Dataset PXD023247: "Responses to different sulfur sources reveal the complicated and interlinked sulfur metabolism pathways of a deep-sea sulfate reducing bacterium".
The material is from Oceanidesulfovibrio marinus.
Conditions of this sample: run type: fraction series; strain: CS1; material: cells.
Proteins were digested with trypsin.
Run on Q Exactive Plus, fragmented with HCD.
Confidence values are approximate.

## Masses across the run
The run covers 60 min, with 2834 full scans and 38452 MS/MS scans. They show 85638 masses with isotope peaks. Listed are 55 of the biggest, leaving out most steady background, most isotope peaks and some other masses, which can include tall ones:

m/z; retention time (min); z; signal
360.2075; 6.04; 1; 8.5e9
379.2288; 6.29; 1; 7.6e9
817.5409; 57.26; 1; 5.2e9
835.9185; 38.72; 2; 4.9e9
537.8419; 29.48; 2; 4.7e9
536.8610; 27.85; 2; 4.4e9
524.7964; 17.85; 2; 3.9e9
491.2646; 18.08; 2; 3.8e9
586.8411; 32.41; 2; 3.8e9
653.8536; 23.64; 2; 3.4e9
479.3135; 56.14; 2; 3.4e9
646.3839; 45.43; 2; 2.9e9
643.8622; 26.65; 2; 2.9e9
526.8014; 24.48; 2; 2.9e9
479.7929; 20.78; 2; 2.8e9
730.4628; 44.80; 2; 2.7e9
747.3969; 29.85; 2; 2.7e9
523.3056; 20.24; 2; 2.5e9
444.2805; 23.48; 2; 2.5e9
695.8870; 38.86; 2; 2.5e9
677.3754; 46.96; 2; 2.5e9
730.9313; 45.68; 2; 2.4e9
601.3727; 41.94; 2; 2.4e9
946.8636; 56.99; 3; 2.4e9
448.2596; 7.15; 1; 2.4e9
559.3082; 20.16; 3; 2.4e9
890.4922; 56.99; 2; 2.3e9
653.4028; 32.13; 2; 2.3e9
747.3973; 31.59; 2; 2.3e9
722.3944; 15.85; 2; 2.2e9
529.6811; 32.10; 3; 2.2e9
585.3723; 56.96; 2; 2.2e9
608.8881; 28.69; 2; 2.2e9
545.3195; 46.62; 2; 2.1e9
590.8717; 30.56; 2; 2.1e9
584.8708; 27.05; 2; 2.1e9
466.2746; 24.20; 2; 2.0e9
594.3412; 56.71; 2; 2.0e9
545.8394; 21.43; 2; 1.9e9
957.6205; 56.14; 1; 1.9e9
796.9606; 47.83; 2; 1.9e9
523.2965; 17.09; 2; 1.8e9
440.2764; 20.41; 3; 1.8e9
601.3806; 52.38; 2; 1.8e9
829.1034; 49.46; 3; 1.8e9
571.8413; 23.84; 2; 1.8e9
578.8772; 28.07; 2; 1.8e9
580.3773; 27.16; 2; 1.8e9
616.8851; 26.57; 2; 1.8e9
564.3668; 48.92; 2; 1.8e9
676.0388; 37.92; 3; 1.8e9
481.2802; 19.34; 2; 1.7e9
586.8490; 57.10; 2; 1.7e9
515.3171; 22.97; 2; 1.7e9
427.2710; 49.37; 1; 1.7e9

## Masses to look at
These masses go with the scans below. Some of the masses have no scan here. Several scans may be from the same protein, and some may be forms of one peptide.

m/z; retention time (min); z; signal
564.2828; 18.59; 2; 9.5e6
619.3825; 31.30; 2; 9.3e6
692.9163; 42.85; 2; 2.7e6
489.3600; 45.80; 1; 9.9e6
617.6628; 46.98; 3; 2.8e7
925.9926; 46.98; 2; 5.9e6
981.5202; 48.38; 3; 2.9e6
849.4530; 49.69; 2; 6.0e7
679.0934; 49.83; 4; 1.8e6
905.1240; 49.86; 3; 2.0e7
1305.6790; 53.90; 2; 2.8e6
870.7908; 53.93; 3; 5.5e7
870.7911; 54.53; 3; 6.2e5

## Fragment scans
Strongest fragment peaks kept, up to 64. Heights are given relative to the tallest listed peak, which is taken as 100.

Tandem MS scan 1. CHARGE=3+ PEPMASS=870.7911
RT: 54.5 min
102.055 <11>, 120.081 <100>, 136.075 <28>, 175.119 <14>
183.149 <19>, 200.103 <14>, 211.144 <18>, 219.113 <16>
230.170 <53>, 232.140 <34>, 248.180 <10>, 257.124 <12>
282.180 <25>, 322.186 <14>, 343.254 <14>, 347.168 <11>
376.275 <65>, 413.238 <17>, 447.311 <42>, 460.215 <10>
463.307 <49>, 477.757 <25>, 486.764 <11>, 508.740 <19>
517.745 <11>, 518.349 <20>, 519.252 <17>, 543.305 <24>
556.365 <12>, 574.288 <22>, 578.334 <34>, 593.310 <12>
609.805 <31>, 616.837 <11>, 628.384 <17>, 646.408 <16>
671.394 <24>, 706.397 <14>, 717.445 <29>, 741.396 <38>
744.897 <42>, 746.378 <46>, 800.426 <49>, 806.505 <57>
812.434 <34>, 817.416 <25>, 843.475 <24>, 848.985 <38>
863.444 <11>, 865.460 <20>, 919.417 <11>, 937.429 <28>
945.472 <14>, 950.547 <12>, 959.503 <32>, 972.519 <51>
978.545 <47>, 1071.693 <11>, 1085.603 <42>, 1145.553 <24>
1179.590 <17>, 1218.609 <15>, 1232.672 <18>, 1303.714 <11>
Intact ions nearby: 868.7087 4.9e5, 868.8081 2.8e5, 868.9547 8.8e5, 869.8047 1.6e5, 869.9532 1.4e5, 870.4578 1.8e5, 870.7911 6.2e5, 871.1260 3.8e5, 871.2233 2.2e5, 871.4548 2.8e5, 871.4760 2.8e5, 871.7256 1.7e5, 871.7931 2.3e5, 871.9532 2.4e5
Assignment: (tmt)-IIGDNTELFAQGYFAYDSK(tmt)
Probability: 0.99
What each peak is:
102.06 immonium E
120.08 immonium F
136.08 immonium Y
230.17 intact tag
257.12 int. AQG
343.25 b1
376.28 y1
463.31 y2
578.33 y3
628.38 b4
741.40 y4
812.43 y5
843.48 b6
959.50 y6
972.52 b7
1085.60 b8
1179.59 y8
1232.67 b9
1303.71 b10
Apparently also in the isolation window: (tmt)-LM(ox)C(cam)EASPLAFVAEQAGGLATDGR [z=3] - y1 175.12, y2 232.14, y3 347.17, y5 519.25, y8 746.38, y9 817.42, b6 937.43, y10 945.47, y12 1145.55, b9 1218.61

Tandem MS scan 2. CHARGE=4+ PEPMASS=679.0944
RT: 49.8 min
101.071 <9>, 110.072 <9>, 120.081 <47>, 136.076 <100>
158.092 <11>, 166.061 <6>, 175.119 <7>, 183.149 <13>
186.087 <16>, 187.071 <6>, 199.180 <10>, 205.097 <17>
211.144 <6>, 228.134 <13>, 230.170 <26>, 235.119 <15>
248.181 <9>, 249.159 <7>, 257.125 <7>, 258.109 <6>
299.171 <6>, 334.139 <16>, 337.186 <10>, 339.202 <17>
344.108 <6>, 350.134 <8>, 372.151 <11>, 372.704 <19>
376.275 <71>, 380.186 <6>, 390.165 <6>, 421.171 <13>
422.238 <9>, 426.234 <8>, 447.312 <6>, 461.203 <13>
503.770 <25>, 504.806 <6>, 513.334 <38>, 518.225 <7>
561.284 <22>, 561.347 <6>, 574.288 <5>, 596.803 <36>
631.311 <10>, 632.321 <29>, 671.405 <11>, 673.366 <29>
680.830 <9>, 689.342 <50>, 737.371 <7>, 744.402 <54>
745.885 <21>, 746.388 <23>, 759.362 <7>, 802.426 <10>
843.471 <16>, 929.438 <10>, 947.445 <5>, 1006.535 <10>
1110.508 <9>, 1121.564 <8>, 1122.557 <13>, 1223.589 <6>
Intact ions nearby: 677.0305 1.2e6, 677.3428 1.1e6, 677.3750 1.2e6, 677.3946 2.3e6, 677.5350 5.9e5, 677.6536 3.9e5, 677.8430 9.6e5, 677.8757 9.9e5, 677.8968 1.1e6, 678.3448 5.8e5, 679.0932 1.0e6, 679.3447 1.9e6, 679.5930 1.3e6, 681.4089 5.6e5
Assignment: FGESPIQSTYLINAADYVAC(cam)HK(tmt)
Probability: 0.99
What each peak is:
101.07 immonium Q
110.07 immonium H
120.08 immonium F
136.08 immonium Y
158.09 int. NA-CO
183.15 int. PI-CO
186.09 int. NA
187.07 int. GE
205.10 b2
211.14 int. PI
228.13 int. IN
230.17 intact tag
257.13 int. NAA
258.11 int. AAD
299.17 int. INA
334.14 b3
337.19 y3++
339.20 int. PIQ
350.13 int. ADY
372.15 int. NAAD
372.70 y4++
376.28 y1
421.17 b4
422.24 y5++
426.23 int. SPIQ
503.77 y6++
513.33 y2
518.23 b5
561.28 y7++
596.80 y8++
631.31 b6
632.32 y9++
673.37 y3
680.83 y10-NH3++
689.34 y10++
737.37 y11-NH3++
744.40 y4
745.89 y11++
746.39 y11++ 13C
759.36 b7
802.43 y12++
843.47 y5
929.44 b9-H2O
947.45 b9
1006.54 y6
1110.51 b10
1121.56 y7
1223.59 b11

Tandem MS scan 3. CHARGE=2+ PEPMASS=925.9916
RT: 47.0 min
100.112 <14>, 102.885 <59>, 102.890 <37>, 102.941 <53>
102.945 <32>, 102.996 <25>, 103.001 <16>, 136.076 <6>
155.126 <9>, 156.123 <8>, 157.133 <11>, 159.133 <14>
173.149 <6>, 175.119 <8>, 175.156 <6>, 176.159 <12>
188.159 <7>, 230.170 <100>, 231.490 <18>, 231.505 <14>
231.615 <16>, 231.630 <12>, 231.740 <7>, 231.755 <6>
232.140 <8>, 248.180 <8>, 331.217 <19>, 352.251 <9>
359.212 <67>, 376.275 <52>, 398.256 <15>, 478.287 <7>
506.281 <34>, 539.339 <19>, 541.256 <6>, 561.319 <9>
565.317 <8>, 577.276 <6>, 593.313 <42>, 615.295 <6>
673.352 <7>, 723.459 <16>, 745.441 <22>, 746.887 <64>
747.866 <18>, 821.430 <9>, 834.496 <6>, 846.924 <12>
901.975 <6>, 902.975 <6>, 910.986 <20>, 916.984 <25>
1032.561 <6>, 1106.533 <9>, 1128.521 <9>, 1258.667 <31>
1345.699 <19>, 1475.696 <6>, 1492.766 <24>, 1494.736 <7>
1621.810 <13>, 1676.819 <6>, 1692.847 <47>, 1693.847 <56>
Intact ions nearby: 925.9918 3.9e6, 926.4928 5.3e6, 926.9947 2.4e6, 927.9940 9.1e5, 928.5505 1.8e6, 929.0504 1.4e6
Assignment: (tmt)-EFSPGMVEAIYK(tmt) with a sodium ion in place of a proton (+21.982 Da) (unlocalised)
Probability: 0.90
What each peak is:
136.08 immonium Y
230.17 intact tag
331.22 a1
359.21 b1
376.28 y1
478.29 a2
506.28 b2
539.34 y2
565.32 a3
593.31 b3
673.35 y10++
723.46 y4
746.89 y11++
916.98 precursor-H2O++
1128.52 b8
1258.67 y9
1345.70 y10
1475.70 b11
1492.77 y11

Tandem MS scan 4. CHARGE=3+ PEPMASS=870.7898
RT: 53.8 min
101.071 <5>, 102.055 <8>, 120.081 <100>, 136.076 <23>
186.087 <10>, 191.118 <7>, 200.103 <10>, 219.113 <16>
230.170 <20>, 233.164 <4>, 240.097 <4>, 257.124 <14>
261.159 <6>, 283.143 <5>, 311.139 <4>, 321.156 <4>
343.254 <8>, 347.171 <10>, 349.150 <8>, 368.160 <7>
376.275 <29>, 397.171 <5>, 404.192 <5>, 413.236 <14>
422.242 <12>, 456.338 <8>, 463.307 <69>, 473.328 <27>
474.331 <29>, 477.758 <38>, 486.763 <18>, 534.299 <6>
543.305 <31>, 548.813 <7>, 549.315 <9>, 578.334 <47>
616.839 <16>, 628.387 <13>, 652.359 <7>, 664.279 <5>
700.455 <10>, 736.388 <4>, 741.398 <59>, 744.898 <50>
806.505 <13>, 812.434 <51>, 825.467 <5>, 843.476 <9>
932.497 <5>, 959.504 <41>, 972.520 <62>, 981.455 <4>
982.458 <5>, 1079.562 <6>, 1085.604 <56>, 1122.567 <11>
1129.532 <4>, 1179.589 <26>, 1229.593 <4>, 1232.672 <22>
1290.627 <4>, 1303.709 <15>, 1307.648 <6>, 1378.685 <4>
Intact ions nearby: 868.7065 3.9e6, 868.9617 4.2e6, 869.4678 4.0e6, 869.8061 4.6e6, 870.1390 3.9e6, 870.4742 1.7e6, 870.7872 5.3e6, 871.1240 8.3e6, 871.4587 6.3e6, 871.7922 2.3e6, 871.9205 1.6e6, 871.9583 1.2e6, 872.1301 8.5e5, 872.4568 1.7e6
The same precursor as scan 1. The peaks in common include scan 1's b10, y1, y2, y3, y4, y5, y6 and y8.
Assignment: (tmt)-IIGDNTELFAQGYFAYDSK(tmt)
Probability: 0.99
What each peak is:
101.07 immonium Q
102.06 immonium E
120.08 immonium F
136.08 immonium Y
186.09 int. QG
191.12 int. FA-CO
200.10 int. AQ
219.11 int. FA
230.17 intact tag
233.16 int. LF-CO
257.12 int. AQG
261.16 int. LF
283.14 int. YF-CO
311.14 int. YF
343.25 b1
347.17 int. FAQ
349.15 int. QGY
368.16 int. GYF
376.28 y1
404.19 int. FAQG
456.34 b2
463.31 y2
578.33 y3
628.39 b4
741.40 y4
812.43 y5
825.47 b6-H2O
843.48 b6
959.50 y6
972.52 b7
1085.60 b8
1122.57 y7
1179.59 y8
1232.67 b9
1290.63 y9-NH3
1303.71 b10
1307.65 y9
1378.69 y10

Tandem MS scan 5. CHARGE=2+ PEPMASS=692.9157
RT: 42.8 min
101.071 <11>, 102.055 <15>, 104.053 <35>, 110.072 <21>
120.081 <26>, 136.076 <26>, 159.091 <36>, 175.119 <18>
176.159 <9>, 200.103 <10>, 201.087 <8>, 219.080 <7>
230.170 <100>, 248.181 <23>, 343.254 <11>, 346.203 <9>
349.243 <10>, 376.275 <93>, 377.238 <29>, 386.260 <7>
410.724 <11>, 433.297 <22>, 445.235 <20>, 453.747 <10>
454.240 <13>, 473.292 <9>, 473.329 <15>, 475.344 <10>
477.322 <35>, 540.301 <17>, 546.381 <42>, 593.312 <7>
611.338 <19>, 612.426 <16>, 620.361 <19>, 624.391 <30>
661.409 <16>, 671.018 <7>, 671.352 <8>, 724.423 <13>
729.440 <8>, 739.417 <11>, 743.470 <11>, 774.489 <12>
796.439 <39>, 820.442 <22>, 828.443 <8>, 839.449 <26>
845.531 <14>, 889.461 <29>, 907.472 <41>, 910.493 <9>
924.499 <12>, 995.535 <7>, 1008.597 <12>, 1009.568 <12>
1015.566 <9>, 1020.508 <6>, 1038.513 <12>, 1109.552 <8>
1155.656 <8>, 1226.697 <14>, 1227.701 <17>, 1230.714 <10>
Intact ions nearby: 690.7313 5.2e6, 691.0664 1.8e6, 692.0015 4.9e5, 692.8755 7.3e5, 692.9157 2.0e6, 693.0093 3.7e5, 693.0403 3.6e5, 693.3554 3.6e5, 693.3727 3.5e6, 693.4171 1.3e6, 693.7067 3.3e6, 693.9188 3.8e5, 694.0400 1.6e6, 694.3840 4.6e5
Assignment: (tmt)-FYAIDAVK(tmt)
Probability: 0.99
What each peak is:
120.08 immonium F
136.08 immonium Y
230.17 intact tag
349.24 a1
376.28 y1
377.24 b1
475.34 y2
540.30 b2
546.38 y3
611.34 b3
661.41 y4
724.42 b4
774.49 y5
839.45 b5
845.53 y6
910.49 b6
1008.60 y7

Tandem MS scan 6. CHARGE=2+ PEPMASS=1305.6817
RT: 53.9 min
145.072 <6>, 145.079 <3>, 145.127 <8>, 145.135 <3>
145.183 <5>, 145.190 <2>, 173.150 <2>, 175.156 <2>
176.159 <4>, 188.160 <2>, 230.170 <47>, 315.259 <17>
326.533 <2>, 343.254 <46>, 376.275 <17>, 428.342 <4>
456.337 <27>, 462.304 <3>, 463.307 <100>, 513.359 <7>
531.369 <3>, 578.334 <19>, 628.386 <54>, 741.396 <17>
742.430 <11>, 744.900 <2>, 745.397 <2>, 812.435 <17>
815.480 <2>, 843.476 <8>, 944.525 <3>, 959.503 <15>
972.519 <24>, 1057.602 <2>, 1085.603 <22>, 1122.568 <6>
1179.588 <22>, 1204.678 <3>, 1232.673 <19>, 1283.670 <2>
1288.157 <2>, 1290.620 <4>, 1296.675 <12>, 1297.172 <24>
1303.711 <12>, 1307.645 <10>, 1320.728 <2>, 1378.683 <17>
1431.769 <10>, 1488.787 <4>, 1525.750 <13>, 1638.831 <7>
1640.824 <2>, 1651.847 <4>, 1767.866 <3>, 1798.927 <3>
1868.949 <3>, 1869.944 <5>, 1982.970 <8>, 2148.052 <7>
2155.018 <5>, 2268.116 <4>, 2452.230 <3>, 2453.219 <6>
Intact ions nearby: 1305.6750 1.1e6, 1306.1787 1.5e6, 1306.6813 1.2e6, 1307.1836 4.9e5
The same neutral mass as scan 4, at another charge and at about the same time. The peaks in common include that scan's y3, y4, y5, y6, y7, y8, y9 and y10.
Assignment: (tmt)-IIGDNTELFAQGYFAYDSK(tmt)
Probability: 0.99
What each peak is:
230.17 intact tag
315.26 a1
343.25 b1
376.28 y1
428.34 a2
456.34 b2
463.31 y2
513.36 b3
578.33 y3
628.39 b4
741.40 y4
742.43 b5
812.44 y5
815.48 a6
843.48 b6
944.53 a7
959.50 y6
972.52 b7
1057.60 a8
1085.60 b8
1122.57 y7
1179.59 y8
1204.68 a9
1232.67 b9
1290.62 y9-NH3
1296.68 precursor-H2O++
1297.17 precursor-NH3++
1303.71 b10
1307.65 y9
1378.68 y10
1431.77 b11
1488.79 b12
1525.75 y11
1638.83 y12
1651.85 b13
1767.87 y13
1798.93 b14
1869.94 b15
1982.97 y15
2148.05 b17
2155.02 y17
2268.12 y18

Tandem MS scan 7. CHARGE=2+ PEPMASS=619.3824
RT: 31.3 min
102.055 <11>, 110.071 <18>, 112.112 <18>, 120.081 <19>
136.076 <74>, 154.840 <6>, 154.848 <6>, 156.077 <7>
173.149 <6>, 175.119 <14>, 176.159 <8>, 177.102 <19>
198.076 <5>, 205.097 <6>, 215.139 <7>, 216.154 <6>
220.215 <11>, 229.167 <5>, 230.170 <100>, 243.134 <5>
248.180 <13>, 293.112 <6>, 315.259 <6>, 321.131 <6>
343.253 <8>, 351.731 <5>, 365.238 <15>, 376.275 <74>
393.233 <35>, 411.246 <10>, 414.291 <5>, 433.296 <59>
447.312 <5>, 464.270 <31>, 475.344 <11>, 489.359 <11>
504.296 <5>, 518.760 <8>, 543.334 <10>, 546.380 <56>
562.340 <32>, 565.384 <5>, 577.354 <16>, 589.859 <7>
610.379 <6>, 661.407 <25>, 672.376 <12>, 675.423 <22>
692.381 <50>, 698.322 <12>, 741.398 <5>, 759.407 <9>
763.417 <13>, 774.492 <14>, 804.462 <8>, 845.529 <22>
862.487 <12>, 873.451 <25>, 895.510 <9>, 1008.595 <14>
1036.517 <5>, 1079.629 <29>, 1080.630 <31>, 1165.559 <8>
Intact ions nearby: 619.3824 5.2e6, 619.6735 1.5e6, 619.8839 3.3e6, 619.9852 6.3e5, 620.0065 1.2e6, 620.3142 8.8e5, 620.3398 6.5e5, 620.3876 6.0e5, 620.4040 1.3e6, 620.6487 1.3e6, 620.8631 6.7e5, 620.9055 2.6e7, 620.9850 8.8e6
Compared with scan 5, the neutral mass is about 147.07 Da lighter. Shared peaks include scan 5's y1, y2, y3, y4, y5 and y6. Moved by the same mass: scan 5's b2 to 393.23 (b1 here), b3 to 464.27 (b2 here), b4 to 577.35 (b3 here), b5 to 692.38 (b4 here), b6 to 763.42 (b5 here).
Assignment: (tmt)-YAIDAVK(tmt)
Probability: 0.99
What each peak is:
136.08 immonium Y
230.17 intact tag
365.24 a1
376.28 y1
393.23 b1
464.27 b2
475.34 y2
546.38 y3
577.35 b3
610.38 precursor-H2O++
661.41 y4
692.38 b4
763.42 b5
774.49 y5
845.53 y6
862.49 b6

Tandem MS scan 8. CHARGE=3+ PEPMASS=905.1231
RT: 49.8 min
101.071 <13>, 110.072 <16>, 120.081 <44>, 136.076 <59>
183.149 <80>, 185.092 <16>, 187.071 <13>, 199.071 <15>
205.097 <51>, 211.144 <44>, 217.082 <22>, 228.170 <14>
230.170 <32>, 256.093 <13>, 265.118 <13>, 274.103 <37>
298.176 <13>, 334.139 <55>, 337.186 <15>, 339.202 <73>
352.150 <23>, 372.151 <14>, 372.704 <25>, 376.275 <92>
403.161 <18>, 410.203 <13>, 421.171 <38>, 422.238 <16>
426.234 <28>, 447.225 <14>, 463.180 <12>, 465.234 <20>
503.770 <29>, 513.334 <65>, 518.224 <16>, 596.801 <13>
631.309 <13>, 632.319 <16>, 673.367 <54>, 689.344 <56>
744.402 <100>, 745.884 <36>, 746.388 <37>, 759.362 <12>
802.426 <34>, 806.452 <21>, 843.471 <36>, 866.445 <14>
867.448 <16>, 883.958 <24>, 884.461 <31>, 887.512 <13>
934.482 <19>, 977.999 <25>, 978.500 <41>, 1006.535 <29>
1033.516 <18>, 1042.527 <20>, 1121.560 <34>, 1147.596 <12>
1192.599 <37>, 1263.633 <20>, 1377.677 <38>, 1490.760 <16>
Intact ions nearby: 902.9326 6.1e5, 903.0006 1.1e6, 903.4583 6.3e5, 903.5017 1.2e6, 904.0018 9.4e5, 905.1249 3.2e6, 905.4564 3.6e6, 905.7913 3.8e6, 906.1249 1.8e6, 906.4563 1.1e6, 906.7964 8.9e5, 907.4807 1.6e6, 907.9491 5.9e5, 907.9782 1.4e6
The same neutral mass as scan 2, in a different charge state and at about the same time. Recurring here: that scan's y6, y6++, y7, y8++, y9++, y10++, y11++ and y12++.
Assignment: FGESPIQSTYLINAADYVAC(cam)HK(tmt)
Probability: 0.99
What each peak is:
101.07 immonium Q
110.07 immonium H
120.08 immonium F
136.08 immonium Y
183.15 int. PI-CO
185.09 int. SP
187.07 int. GE
199.07 int. ES-H2O
205.10 b2
211.14 int. PI
217.08 int. ES
230.17 intact tag
256.09 int. GES-H2O
265.12 int. TY
274.10 int. GES
298.18 int. SPI
334.14 b3
337.19 y3++
339.20 int. PIQ
352.15 int. STY
372.15 int. NAAD
372.70 y4++
376.28 y1
403.16 b4-H2O
421.17 b4
422.24 y5++
426.23 int. SPIQ
465.23 int. STYL
503.77 y6++
513.33 y2
518.22 b5
596.80 y8++
631.31 b6
632.32 y9++
673.37 y3
689.34 y10++
744.40 y4
745.88 y11++
746.39 y11++ 13C
759.36 b7
802.43 y12++
843.47 y5
883.96 y13++
884.46 y13++ 13C
934.48 y14++
978.00 y15++
978.50 y15++ 13C
1006.54 y6
1033.52 y16-NH3++
1121.56 y7
1192.60 y8
1263.63 y9
1377.68 y10
1490.76 y11

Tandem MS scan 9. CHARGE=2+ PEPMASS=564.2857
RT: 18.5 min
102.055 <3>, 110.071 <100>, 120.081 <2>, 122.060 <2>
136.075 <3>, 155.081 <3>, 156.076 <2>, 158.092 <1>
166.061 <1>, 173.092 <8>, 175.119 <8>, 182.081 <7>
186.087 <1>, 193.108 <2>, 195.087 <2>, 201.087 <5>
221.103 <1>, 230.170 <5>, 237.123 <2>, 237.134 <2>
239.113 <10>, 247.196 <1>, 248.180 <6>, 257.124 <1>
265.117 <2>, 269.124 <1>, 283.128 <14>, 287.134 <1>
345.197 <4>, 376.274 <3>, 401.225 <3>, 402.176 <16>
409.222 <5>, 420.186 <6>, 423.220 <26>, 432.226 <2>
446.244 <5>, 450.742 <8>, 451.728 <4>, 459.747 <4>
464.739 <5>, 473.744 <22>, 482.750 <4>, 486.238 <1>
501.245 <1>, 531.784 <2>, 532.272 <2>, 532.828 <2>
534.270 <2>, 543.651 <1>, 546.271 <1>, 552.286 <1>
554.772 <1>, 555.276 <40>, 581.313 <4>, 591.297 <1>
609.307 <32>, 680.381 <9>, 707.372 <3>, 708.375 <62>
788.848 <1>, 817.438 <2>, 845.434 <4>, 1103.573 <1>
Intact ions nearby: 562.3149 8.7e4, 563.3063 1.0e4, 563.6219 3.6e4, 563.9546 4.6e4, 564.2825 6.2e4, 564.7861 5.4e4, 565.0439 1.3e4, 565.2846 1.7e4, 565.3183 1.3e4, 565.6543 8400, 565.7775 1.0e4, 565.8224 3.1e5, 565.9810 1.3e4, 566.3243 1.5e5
Assignment: (tmt)-DTYVHTY
Probability: 0.98
What each peak is:
110.07 immonium H
136.08 immonium Y
182.08 y1
221.10 int. HT-H2O
230.17 intact tag
237.13 int. VH
239.11 int. HT
265.12 y2-H2O
283.13 y2
345.20 b1
402.18 y3-H2O
420.19 y3
423.22 b5++
446.24 b2
464.74 b6-H2O++
473.74 b6++
501.25 y4-H2O
555.28 precursor-H2O++
581.31 a3
591.30 b3-H2O
609.31 b3
680.38 a4
708.38 b4
817.44 a5
845.43 b5

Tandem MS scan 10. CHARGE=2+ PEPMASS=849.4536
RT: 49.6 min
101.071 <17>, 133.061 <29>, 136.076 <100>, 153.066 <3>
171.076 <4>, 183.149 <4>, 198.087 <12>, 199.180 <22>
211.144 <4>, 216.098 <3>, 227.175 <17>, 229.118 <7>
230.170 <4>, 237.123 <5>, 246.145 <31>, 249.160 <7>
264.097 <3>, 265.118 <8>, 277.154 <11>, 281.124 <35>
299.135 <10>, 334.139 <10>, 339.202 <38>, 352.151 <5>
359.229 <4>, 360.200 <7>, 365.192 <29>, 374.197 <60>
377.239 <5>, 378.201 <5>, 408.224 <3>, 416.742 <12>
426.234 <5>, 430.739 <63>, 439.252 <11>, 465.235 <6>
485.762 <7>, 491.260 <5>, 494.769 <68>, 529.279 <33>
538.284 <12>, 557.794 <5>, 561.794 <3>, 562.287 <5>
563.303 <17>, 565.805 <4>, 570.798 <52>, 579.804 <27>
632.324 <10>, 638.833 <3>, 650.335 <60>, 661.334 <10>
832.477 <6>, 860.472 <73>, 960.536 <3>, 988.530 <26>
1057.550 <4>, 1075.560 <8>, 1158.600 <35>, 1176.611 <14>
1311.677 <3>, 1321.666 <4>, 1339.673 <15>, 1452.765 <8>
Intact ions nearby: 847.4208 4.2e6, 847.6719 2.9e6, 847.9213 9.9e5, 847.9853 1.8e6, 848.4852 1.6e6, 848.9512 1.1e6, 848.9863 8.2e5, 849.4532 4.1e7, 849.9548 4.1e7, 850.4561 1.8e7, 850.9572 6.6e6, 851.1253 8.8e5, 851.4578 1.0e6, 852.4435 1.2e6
Assignment: (tmt)-FGESPIQSTYLIN
Probability: 0.99
What each peak is:
101.07 immonium Q
133.06 y1
136.08 immonium Y
183.15 int. PI-CO
198.09 int. QS-H2O
199.18 int. LI-CO
211.14 int. PI
216.10 int. QS
227.18 int. LI
229.12 y2-NH3
230.17 intact tag
237.12 int. TY-CO
246.15 y2
249.16 int. YL-CO
265.12 int. TY
277.15 int. YL
334.14 int. STY-H2O
339.20 int. PIQ
352.15 int. STY
359.23 y3
377.24 b1
378.20 int. TYL
426.23 int. SPIQ
465.24 int. STYL
563.30 b3
632.32 b4-H2O
650.34 b4
832.48 a6
860.47 b6
960.54 a7
988.53 b7
1057.55 b8-H2O
1075.56 b8
1158.60 b9-H2O
1176.61 b9
1311.68 a10
1321.67 y12
1339.67 b10
1452.77 b11

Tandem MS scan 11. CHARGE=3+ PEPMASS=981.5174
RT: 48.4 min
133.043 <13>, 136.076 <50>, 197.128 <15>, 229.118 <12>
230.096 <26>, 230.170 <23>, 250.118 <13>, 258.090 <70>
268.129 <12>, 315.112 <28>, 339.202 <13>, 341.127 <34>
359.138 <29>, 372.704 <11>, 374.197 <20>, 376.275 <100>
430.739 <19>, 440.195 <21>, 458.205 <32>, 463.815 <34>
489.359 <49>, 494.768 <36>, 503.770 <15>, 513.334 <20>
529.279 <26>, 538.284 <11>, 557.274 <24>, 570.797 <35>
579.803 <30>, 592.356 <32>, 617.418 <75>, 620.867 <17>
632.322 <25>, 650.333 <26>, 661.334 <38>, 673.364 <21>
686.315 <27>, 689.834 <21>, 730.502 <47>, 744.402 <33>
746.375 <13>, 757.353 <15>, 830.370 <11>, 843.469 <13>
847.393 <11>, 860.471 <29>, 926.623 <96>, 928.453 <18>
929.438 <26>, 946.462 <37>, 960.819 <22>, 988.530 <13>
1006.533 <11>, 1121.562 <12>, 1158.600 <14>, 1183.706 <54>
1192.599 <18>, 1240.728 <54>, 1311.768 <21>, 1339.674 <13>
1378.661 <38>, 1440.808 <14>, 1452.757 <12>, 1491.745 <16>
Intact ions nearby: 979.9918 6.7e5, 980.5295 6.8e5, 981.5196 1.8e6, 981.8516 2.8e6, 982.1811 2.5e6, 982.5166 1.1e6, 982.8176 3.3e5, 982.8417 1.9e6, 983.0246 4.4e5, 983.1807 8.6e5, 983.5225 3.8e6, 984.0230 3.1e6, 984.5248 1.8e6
Compared with scan 2, this peptide measures about 229.18 Da heavier. The peaks in common include that scan's y3, y4, y4++, y5, y6, y6++, y7 and y9++. Shifted by that mass: scan 2's b7 to 988.53, b10 to 1339.67, b11 to 1452.76.
Assignment: (tmt)-FGESPIQSTYLINAADYVAC(cam)HK(tmt)
Probability: 0.90
What each peak is:
133.04 immonium C(cam)
136.08 immonium Y
230.17 intact tag
339.20 int. PIQ
372.70 y4++
376.28 y1
503.77 y6++
513.33 y2
632.32 y9++
650.33 b4
673.36 y3
744.40 y4
843.47 y5
860.47 b6
988.53 b7
1006.53 y6
1121.56 y7
1158.60 b9-H2O
1192.60 y8
1339.67 b10
1452.76 b11

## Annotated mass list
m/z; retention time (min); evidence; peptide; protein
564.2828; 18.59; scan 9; (tmt)-DTYVHTY; nifJ
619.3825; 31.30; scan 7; (tmt)-YAIDAVK(tmt); nifJ
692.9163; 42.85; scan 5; (tmt)-FYAIDAVK(tmt); nifJ
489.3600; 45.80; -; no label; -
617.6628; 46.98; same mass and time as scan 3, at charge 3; (tmt)-EFSPGMVEAIYK(tmt) and a sodium ion in place of a proton (+21.982 Da), position not fixed by the fragments; nifJ
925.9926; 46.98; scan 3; (tmt)-EFSPGMVEAIYK(tmt), carrying a sodium ion in place of a proton (+21.982 Da) at an undetermined site; nifJ
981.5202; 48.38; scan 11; (tmt)-FGESPIQSTYLINAADYVAC(cam)HK(tmt); nifJ
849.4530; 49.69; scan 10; (tmt)-FGESPIQSTYLIN; nifJ
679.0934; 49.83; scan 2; FGESPIQSTYLINAADYVAC(cam)HK(tmt); nifJ
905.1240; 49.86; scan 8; FGESPIQSTYLINAADYVAC(cam)HK(tmt); nifJ
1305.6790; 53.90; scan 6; (tmt)-IIGDNTELFAQGYFAYDSK(tmt); nifJ
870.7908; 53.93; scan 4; (tmt)-IIGDNTELFAQGYFAYDSK(tmt); nifJ
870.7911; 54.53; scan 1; (tmt)-IIGDNTELFAQGYFAYDSK(tmt); nifJ

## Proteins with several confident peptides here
- Scans 1, 2, 3, 4, 5, 6, 7, 8, 9, 10 and 11: 7 peptides of Pyruvate:ferredoxin oxidoreductase (nifJ, A0ABX6NC80). These scans cover residues 368-379, 438-456, 468-496 and 538-545 of its 1219 residues.